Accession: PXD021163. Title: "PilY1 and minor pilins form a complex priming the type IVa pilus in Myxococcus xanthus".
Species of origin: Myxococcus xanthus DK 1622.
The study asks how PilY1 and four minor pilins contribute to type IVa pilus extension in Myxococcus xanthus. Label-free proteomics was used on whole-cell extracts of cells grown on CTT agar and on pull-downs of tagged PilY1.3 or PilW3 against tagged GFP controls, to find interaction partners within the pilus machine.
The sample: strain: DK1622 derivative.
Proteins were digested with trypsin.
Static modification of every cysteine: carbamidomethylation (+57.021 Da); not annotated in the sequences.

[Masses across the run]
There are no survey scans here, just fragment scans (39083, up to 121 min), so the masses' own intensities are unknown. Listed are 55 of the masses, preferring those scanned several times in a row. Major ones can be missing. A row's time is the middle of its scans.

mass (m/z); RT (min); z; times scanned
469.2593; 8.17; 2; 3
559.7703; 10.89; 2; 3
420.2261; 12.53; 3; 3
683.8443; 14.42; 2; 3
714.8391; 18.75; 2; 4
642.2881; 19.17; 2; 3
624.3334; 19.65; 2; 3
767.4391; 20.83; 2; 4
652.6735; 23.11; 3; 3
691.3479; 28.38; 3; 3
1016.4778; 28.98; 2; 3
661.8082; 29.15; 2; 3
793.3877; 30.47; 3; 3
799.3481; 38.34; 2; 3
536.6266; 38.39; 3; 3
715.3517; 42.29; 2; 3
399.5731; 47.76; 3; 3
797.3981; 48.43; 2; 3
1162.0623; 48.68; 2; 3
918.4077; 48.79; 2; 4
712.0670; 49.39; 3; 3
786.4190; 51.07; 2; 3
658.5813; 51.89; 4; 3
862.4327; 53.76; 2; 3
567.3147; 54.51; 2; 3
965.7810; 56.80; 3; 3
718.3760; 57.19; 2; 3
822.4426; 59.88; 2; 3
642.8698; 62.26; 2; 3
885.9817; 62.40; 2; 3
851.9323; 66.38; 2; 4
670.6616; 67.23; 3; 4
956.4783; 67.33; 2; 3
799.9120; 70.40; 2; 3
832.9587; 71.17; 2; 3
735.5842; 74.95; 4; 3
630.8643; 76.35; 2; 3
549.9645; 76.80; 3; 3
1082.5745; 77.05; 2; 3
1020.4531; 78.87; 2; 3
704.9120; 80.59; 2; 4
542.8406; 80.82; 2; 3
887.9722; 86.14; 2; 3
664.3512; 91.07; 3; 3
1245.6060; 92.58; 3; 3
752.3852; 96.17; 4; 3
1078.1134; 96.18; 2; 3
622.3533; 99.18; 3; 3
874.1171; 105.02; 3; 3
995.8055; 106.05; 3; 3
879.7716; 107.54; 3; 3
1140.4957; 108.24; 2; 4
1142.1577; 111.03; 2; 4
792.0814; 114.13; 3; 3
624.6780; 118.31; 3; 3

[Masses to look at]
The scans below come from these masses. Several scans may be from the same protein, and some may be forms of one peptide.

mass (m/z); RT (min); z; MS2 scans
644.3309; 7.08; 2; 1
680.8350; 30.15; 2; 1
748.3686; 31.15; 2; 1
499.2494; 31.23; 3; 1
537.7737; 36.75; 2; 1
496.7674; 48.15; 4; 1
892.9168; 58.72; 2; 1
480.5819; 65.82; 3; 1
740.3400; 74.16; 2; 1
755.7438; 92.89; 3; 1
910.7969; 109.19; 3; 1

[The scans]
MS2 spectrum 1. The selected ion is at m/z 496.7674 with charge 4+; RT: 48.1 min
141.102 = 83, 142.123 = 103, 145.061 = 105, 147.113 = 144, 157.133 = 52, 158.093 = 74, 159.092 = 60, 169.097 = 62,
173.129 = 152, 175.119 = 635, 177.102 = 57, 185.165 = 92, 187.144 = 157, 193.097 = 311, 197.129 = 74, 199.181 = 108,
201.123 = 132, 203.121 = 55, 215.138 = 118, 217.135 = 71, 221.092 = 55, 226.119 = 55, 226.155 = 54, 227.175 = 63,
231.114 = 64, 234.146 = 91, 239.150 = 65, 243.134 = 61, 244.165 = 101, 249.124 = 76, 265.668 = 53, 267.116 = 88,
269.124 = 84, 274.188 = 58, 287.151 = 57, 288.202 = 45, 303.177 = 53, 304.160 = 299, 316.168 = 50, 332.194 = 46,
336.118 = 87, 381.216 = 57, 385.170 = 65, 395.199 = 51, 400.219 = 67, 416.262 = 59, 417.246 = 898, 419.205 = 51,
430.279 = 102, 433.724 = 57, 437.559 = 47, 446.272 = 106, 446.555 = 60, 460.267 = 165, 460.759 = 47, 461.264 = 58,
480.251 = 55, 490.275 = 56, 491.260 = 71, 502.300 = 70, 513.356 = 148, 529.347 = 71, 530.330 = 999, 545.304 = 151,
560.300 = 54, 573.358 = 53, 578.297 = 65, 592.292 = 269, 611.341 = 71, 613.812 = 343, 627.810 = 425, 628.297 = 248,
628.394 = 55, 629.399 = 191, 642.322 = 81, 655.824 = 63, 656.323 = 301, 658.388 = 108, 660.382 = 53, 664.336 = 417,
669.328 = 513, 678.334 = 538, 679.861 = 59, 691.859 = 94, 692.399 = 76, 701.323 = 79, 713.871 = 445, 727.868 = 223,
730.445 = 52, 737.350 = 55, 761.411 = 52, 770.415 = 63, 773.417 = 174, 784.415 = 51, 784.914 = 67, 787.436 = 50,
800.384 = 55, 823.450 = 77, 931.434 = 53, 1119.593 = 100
Explained peaks: y1 +R 175.119, y2 +E 304.160, y3 +L 417.246, y4 +L 530.330, y4^2 265.668, y5 +V 629.399, y6 +T 730.445, b6^2 433.724, b9^2 +PYG 592.292, b9^3 395.199, b10^2 +A 627.810, b11^2 +T 678.334, b12^2 +V 727.868, b13^2 +L 784.415, y1-NH3 158.093, y3-NH3 400.219, b11-H2O^2 669.328, int. TV-CO 173.129, int. YG-CO 193.097, int. LL-CO 199.181, int. TV 201.123, int. LE-CO 215.138, int. YG 221.092, int. LL 227.175, int. LE 243.134, immonium W 159.092, b13^2 13C 784.914
Match: HRETWRPYGATVLLER (very high, 99%)

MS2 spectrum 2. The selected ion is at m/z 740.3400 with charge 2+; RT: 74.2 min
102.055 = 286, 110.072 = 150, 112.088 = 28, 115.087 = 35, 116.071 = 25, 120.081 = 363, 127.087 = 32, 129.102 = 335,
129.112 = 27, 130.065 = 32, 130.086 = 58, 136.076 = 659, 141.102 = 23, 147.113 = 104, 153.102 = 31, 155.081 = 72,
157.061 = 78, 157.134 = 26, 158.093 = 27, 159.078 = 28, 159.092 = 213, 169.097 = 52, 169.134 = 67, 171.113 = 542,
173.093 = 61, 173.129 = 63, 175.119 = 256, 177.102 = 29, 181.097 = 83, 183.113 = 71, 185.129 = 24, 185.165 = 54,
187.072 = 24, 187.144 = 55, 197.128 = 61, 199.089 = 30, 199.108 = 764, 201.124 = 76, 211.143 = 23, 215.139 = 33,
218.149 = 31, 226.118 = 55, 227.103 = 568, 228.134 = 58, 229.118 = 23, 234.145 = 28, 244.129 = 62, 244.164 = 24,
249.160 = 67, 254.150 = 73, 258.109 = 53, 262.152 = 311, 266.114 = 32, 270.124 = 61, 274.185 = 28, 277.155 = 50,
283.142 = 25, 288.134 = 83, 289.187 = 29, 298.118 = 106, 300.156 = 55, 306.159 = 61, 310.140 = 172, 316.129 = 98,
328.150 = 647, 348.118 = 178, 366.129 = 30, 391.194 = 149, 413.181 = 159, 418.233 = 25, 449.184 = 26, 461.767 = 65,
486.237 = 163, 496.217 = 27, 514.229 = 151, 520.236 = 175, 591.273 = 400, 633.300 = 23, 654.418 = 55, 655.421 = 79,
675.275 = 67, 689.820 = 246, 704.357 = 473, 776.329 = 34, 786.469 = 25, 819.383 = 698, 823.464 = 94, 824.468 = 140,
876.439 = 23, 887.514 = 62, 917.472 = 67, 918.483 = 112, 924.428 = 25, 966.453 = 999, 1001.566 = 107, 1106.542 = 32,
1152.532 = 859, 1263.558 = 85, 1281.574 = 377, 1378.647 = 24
Explained peaks: y1 +R 175.119, y2 +S 262.152, y3 +E 391.194, y4 +E 520.236, y5 +A 591.273, y6 +L 704.357, y7 +D 819.383, y8 +F 966.453, y9 +W 1152.532, y10 +E 1281.574, y11^2 +P 689.820, b2 +TP 199.108, b3 +E 328.150, b4 +W 514.229, b6 +FD 776.329, y1-NH3 158.093, y10-H2O 1263.558, b2-H2O 181.097, b3-H2O 310.140, b4-H2O 496.217, a2 171.113, a3 300.156, a4 486.237, int. LA-CO 157.134, int. LA 185.129, int. DL-CO 201.124, int. PE 227.103, int. DL 229.118, int. EW-CO 288.134, int. EW-H2O 298.118, int. EW 316.129, int. PEW 413.181, int. WFD 449.184, int. PEWFD 675.275, immonium E 102.055, immonium R-NH3 112.088, immonium F 120.081, immonium W 159.092
Match: TPEWFDLAEESR (very high, 99%)

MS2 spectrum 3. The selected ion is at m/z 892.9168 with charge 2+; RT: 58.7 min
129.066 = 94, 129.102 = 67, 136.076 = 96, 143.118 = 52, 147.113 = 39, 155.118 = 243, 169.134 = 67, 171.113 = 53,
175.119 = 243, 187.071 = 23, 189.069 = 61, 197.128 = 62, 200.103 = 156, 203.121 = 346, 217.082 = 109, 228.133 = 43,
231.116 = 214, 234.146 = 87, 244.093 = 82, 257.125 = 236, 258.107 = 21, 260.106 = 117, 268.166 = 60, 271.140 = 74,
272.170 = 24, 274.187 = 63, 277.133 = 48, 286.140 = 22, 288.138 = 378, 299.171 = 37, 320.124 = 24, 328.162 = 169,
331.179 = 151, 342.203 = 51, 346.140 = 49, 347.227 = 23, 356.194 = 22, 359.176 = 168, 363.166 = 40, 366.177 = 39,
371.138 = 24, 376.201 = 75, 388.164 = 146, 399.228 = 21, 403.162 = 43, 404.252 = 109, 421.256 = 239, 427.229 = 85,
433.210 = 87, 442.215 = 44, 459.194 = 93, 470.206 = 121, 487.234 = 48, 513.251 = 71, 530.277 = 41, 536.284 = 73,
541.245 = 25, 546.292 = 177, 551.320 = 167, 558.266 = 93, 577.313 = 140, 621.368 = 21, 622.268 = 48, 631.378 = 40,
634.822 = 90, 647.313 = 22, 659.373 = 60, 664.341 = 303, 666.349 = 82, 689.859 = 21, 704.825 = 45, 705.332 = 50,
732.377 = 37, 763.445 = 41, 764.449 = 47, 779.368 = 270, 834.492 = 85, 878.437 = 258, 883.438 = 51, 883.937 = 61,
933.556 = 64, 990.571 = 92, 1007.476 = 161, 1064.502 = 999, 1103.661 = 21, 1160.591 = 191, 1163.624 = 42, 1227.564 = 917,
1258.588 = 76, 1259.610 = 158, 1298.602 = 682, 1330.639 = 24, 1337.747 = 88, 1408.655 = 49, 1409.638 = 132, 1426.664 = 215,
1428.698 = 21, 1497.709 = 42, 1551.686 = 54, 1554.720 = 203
Explained peaks: y1 +R 175.119, y2 +V 274.187, y3 +F 421.256, y4 +D 536.284, y5 +Q 664.341, y6 +D 779.368, y7 +V 878.437, y8 +E 1007.476, y9 +G 1064.502, y10 +Y 1227.564, y11 +A 1298.602, y12 +Q 1426.664, y13 +A 1497.709, y14 +G 1554.720, b2 +VM 231.116, b3 +G 288.138, b4 +A 359.176, b5 +Q 487.234, b6 +A 558.266, y5-NH3 647.313, y12-H2O 1408.655, y12-NH3 1409.638, y12-H2O^2 704.825, b5-NH3 470.206, b6-NH3 541.245, a2 203.121, a4 331.179, a6 530.277, int. GA 129.066, int. GE 187.071, int. MG 189.069, int. AQ 200.103, int. DQ 244.093, int. GAQ 257.125, int. MGA 260.106, int. AQA 271.140, int. GEV 286.140, int. GAQA 328.162, int. QAY 363.166, int. MGAQ 388.164, immonium Y 136.076, y12-H2O^2 13C 705.332
Match: VMGAQAYGEVDQDFVR (very high, 99%)

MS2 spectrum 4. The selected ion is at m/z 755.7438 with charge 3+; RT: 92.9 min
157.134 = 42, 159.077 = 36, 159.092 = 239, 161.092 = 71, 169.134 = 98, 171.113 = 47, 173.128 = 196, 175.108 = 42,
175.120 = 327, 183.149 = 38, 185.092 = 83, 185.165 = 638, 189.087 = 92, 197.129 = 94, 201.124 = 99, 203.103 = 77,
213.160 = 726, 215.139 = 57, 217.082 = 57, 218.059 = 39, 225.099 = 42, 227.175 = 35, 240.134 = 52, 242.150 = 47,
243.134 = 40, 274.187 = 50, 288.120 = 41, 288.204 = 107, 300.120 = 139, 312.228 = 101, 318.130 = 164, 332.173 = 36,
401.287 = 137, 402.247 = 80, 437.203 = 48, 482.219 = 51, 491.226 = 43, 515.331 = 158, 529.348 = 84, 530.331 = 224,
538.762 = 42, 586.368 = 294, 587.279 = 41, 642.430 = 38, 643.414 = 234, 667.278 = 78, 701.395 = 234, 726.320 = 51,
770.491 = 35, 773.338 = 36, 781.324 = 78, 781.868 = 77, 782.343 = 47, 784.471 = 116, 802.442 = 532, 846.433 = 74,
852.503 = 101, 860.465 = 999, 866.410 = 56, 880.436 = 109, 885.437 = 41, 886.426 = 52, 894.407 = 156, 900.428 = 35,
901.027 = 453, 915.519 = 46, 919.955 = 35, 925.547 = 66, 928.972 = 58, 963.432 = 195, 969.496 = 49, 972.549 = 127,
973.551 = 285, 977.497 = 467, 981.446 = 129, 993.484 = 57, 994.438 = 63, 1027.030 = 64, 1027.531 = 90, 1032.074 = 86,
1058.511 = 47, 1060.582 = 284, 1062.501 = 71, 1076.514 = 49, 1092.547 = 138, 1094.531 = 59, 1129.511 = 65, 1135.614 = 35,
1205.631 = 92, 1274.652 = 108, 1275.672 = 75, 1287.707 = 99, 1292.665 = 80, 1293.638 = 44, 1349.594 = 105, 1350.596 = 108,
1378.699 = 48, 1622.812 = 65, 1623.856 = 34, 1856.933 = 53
Explained peaks: y1 +R 175.120, y2 +L 288.204, y3 +L 401.287, y4 +E 530.331, y5 +L 643.414, y7 +GC 860.465, y8 +L 973.551, y9 +S 1060.582, y12 +GGL 1287.707, y16^2 880.436, y17 +P 1856.933, y17^2 928.972, y18^2 +P 977.497, y19^2 +V 1027.030, b2 +LV 213.160, b3 +V 312.228, b11 1092.547, b12 +L 1205.631, b13 +S 1292.665, b16 +LGC 1622.812, b13-H2O 1274.652, a2 185.165, int. VP-CO 169.134, int. GL 171.113, int. LS-CO 173.128, int. VP 197.129, int. LS 201.124, int. LE-CO 215.139, int. GC 218.059, int. LL 227.175, int. LE 243.134, int. PPH 332.173, y19^2 13C 1027.531
Match: LVVPPHGYDGGLSLGCLELLR (very high, 99%)
Likely co-fragmented peptide: STWNFHLGGEYGITDALQVR/3 at m/z 755.37, with b2 189.087, y2 274.187, y3 402.247, y4 515.331, y5 586.368, y6 701.395, b6 773.338, y7 802.442, b7 886.426, y9 972.549, b10 1129.511, y10 1135.614, b12 1349.594, y13 1378.699

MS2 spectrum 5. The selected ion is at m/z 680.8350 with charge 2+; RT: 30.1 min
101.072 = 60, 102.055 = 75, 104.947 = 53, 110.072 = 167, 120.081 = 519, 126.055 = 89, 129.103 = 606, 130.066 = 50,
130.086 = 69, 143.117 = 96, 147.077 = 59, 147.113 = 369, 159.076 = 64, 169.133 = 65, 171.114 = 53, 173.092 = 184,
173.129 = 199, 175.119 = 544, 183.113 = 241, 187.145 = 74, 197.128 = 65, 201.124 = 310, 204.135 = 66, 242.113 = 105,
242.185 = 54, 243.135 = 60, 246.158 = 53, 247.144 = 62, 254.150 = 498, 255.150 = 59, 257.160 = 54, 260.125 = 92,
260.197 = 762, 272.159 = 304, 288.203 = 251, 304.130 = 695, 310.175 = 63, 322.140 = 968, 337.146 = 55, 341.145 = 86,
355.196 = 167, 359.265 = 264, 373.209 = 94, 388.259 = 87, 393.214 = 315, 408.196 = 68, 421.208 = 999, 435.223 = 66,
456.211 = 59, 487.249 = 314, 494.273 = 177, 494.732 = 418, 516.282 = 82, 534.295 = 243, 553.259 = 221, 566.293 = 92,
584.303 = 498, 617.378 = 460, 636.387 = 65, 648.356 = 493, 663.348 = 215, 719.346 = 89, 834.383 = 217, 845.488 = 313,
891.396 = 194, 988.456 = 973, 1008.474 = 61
Explained peaks: y1 +K 147.113, y2 +G 204.135, y4 +LA 388.259, y7 +ESD 719.346, y8 +N[Deamidated] 834.383, y9 +G 891.396, y10 +P 988.456, y10^2 494.732, b2 +LS 201.124, b3 +A 272.159, b4 +T 373.209, y1-H2O 129.103, y1-NH3 130.086, y3-H2O 257.160, b2-H2O 183.113, b3-H2O 254.150, b4-H2O 355.196, a2 173.129, int. SAT-H2O 242.113, int. SAT 260.125, immonium E 102.055
Match: LSATPGN[Deamidated]ESDLAGK (high, 95%)

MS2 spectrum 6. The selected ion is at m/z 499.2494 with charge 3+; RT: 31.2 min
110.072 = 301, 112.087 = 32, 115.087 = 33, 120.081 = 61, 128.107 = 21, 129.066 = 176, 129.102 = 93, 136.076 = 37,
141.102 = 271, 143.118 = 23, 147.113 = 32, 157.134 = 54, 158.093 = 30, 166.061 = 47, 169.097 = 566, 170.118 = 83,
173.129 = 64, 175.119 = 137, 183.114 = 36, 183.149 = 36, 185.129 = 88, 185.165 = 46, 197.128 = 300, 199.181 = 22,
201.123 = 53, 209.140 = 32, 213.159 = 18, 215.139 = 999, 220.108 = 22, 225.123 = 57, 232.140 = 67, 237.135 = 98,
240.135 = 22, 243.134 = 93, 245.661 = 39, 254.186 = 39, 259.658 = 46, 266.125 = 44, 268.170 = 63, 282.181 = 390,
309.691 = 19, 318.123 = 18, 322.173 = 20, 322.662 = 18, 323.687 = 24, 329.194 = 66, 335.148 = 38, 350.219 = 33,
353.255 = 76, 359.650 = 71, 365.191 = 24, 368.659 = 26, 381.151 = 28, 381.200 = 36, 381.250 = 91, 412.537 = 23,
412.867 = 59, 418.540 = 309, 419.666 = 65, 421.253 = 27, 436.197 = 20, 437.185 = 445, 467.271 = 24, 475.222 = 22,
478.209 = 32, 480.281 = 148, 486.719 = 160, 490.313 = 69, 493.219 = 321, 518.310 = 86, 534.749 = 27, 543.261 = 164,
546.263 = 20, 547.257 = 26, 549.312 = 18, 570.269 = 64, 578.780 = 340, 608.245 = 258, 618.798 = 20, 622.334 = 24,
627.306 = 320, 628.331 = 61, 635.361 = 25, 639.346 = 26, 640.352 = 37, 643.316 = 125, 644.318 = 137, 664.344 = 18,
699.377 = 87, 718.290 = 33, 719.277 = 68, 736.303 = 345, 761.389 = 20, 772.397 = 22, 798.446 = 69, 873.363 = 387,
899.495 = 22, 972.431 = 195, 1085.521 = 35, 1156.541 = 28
Explained peaks: y1 +R 175.119, y2 +C 335.148, y3 +T 436.197, y4 +G 493.219, y5 +D 608.245, y6 +Q 736.303, y6^2 368.659, y7 +H 873.363, y7^2 437.185, y8 +V 972.431, y8^2 486.719, y9 +I 1085.521, y9^2 543.261, y10^2 +A 578.780, y11^2 +P 627.306, y11^3 418.540, b2 +EI 243.134, y1-NH3 158.093, y2-NH3 318.123, y6-H2O 718.290, y6-NH3 719.277, y6-H2O^2 359.650, y8-NH3^2 478.209, y9-NH3^2 534.749, y10-NH3^2 570.269, y11-NH3^2 618.798, b2-H2O 225.123, b3-H2O 322.173, a2 215.139, int. PA-CO 141.102, int. AI-CO 157.134, int. PA 169.097, int. AI 185.129, int. IV-CO 185.165, int. VH-CO 209.140, int. IV 213.159, int. VH 237.135, int. HQ 266.125, int. IPA 282.181, int. IVH 350.219, int. VHQ 365.191, int. HQD 381.151, int. PAIV 381.250, int. AIVH 421.253, int. PAIVH 518.310, immonium H 110.072, immonium R-NH3 112.087
Match: EIPAIVHQDGTCR (very high, 99%)

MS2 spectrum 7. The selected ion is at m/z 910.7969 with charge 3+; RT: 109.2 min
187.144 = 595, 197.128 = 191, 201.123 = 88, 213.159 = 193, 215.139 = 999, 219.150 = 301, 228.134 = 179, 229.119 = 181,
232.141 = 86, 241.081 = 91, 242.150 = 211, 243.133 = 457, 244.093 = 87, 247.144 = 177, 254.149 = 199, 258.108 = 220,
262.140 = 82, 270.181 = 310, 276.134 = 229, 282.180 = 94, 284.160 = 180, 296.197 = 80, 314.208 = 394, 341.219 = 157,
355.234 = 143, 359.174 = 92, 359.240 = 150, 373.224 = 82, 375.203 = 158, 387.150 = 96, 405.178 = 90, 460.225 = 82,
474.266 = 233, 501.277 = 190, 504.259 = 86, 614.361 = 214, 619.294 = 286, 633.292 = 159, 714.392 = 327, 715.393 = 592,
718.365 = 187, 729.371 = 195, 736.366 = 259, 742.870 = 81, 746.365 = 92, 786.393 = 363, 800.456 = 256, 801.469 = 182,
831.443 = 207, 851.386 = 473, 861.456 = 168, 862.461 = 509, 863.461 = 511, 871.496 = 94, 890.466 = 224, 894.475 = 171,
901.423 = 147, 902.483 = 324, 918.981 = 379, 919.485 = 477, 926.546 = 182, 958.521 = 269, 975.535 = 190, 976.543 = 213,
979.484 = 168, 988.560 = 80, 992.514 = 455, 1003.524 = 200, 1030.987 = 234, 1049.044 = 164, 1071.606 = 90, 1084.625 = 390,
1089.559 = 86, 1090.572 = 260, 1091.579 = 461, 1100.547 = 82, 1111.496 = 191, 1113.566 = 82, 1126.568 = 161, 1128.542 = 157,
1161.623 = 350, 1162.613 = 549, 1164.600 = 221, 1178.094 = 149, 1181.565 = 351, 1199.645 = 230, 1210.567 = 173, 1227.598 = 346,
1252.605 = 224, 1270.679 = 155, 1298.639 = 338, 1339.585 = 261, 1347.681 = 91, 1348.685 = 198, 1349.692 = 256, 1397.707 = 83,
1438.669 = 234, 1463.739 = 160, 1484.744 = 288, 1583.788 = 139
Explained peaks: -
Match: unassigned
Seems to contain ions of: VFQEEIFGPVVSVATFKDFDDAIR/3 at m/z 910.47, with b2 247.144, y3 359.240, b3 375.203, y4 474.266, b5 633.292, y6 736.366, y7 851.386, y8 979.484, y10 1227.598, y11 1298.639, y12 1397.707, y13 1484.744

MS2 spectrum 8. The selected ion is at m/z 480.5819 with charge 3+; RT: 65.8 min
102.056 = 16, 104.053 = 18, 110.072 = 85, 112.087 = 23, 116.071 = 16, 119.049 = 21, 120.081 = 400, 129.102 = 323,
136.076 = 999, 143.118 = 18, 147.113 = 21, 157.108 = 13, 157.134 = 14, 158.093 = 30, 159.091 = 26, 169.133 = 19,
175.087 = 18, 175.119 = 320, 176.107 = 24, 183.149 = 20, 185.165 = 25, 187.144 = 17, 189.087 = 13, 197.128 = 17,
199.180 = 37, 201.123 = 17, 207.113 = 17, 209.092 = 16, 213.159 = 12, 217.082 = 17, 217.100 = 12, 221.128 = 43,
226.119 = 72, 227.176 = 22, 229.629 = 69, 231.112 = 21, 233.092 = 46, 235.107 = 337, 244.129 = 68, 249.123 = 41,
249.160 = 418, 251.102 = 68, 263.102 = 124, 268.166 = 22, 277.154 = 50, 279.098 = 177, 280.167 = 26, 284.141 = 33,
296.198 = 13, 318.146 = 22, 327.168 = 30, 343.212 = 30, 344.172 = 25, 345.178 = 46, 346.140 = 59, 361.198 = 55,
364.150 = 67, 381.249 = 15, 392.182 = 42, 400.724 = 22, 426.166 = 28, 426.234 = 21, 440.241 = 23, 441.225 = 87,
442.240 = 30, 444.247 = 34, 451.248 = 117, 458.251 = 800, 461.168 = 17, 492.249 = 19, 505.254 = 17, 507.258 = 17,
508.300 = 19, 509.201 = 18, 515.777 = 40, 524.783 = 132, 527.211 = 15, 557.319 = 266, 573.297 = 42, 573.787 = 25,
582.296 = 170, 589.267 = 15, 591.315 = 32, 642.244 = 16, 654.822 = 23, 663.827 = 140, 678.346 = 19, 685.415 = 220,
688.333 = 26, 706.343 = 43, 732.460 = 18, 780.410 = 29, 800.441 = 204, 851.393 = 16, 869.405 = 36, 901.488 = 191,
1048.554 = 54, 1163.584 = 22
Explained peaks: y1 +R 175.119, y2 +W 361.198, y3 +P 458.251, y3^2 229.629, y4 +V 557.319, y5 +K 685.415, y5^2 343.212, y6 +D 800.441, y6^2 400.724, y7 +T 901.488, y7^2 451.248, y8 +F 1048.554, y8^2 524.783, y9 +D 1163.584, y9^2 582.296, y10^2 +Y 663.827, b2 +LY 277.154, b3 +D 392.182, y1-H2O 157.108, y1-NH3 158.093, y2-NH3 344.172, y3-H2O 440.241, y3-NH3 441.225, y7-H2O^2 442.240, y8-H2O^2 515.777, y9-NH3^2 573.787, y10-H2O^2 654.822, a2 249.160, int. VP-CO 169.133, int. TD-CO 189.087, int. VP 197.128, int. TD 217.082, int. FT-CO 221.128, int. FT-H2O 231.112, int. DF-CO 235.107, int. DK 244.129, int. FT 249.123, int. YD-CO 251.102, int. DF 263.102, int. YD 279.098, int. PW 284.141, int. TDK-H2O 327.168, int. TDK 345.178, int. DFT-H2O 346.140, int. DFT 364.150, int. YDF 426.166, int. TDKV 444.247, int. FTDK 492.249, int. YDFT 527.211, immonium R-NH3 112.087, immonium F 120.081, immonium Y 136.076, immonium W 159.091
Match: LYDFTDKVPWR (very high, 99%)

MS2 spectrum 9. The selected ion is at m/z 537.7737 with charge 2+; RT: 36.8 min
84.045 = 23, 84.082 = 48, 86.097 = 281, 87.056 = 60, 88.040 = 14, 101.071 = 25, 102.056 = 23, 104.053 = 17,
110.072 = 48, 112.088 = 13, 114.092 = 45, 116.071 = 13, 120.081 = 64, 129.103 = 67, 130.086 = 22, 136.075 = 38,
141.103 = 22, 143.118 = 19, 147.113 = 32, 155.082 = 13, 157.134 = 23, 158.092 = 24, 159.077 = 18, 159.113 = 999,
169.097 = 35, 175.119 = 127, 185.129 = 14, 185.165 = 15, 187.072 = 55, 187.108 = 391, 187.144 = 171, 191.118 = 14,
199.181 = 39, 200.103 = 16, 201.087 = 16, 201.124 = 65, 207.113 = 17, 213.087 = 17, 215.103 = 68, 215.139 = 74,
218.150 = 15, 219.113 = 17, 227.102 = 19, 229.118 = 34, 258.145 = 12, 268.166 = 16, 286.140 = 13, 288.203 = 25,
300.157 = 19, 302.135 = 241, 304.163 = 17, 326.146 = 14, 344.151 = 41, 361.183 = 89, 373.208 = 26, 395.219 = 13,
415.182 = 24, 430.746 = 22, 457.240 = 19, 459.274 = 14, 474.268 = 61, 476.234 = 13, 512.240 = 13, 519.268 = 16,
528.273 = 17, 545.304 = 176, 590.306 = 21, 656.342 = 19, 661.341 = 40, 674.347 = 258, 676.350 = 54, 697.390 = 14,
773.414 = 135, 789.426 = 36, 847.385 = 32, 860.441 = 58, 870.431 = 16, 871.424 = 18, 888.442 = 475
Explained peaks: y1 +R 175.119, y2 +E 304.163, y3 +G 361.183, y4 +L 474.268, y5 +A 545.304, y6 +E 674.347, y7 +V 773.414, y8 +D 888.442, b2 +SV 187.108, b3 +D 302.135, y1-NH3 158.092, y4-NH3 457.240, y5-NH3 528.273, y6-H2O 656.342, y8-H2O 870.431, y8-NH3 871.424, b2-H2O 169.097, b5-H2O 512.240, a2 159.113, int. AL-CO 157.134, int. GE-CO 159.077, int. AL 185.129, int. GE 187.072, int. EA 201.087, int. VE-CO 201.124, int. VD 215.103, int. VE 229.118, int. VEA 300.157, int. DVEA 415.182, immonium E-H2O 84.045, immonium L/I 86.097, immonium D 88.040, immonium E 102.056, immonium R-NH3 112.088
Match: SVDVEALGER (very high, 99%)

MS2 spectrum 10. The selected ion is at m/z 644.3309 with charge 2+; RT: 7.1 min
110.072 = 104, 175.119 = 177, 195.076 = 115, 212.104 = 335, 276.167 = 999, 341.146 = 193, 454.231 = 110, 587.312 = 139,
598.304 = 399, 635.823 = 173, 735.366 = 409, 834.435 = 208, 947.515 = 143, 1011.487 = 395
Explained peaks: y1 +R 175.119, y2 +T 276.167, y5 +HNA 598.304, y6 +H 735.366, y7 +V 834.435, y8 +L 947.515, y10^2 +PE 587.312, b2 +NP 212.104, b3 +E 341.146, b4 +L 454.231, b2-NH3 195.076, precursor-NH3^2 635.823, immonium H 110.072
Match: NPELVHHNATR (very high, 99%)

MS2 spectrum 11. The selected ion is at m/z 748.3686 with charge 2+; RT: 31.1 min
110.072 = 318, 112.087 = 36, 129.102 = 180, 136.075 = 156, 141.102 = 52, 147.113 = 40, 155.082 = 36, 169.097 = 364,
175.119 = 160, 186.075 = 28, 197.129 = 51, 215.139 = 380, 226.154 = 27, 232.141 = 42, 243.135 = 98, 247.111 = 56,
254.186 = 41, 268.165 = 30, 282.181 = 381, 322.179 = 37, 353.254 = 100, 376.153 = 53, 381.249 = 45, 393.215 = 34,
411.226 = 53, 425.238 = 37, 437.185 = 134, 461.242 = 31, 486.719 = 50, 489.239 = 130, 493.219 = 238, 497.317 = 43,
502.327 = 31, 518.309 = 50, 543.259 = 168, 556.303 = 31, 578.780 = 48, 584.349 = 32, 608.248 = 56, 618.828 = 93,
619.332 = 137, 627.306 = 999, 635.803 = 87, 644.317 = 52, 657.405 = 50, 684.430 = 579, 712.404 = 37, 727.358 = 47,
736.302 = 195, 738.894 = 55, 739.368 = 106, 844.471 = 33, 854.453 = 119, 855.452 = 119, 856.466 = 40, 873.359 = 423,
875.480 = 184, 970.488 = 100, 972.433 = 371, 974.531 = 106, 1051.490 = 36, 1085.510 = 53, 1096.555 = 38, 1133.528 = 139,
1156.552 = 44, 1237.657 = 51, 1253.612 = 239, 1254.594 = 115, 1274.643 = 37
The same neutral mass as scan 6, at another charge and at about the same time. Recurring here: scan 6's y7, y7^2, y8, y8^2, y9, y9^2, y10^2 and y11^2.
Explained peaks: y1 +R 175.119, y4 +GTC 493.219, y5 +D 608.248, y6 +Q 736.302, y7 +H 873.359, y7^2 437.185, y8 +V 972.433, y8^2 486.719, y9 +I 1085.510, y9^2 543.259, y10 +A 1156.552, y10^2 578.780, y11 +P 1253.612, y11^2 627.306, b2 +EI 243.135, b4 +PA 411.226, b3-H2O 322.179, b4-H2O 393.215, a2 215.139, precursor-H2O^2 739.368, int. PA-CO 141.102, int. PA 169.097, int. IPA 282.181, int. PAIV 381.249, int. PAIVH 518.309, immonium H 110.072, immonium R-NH3 112.087
Match: EIPAIVHQDGTCR (very high, 99%)

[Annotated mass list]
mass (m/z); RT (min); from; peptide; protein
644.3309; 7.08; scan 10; NPELVHHNATR; Carbamoyltransferase family protein (Q1DCS8)
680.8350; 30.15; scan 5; LSATPGN[Deamidated]ESDLAGK; Carbamoyltransferase family protein (Q1DCS8)
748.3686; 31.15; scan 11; EIPAIVHQDGTCR; Carbamoyltransferase family protein (Q1DCS8)
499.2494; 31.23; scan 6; EIPAIVHQDGTCR; Carbamoyltransferase family protein (Q1DCS8)
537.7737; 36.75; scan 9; SVDVEALGER; Carbamoyltransferase family protein (Q1DCS8)
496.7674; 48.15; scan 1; HRETWRPYGATVLLER; Carbamoyltransferase family protein (Q1DCS8)
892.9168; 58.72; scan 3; VMGAQAYGEVDQDFVR; Carbamoyltransferase family protein (Q1DCS8)
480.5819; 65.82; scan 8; LYDFTDKVPWR; Carbamoyltransferase family protein (Q1DCS8)
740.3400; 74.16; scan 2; TPEWFDLAEESR; Carbamoyltransferase family protein (Q1DCS8)
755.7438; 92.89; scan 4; LVVPPHGYDGGLSLGCLELLR; Carbamoyltransferase family protein (Q1DCS8)
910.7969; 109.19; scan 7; unknown; -

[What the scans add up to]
- Scans 1, 2, 3, 4, 5, 6, 8, 9, 10 and 11: 9 peptides of Carbamoyltransferase family protein (MXAN_1288, Q1DCS8). These scans cover residues 151-161, 176-226, 296-316, 397-424 and 439-451 of its 521 residues.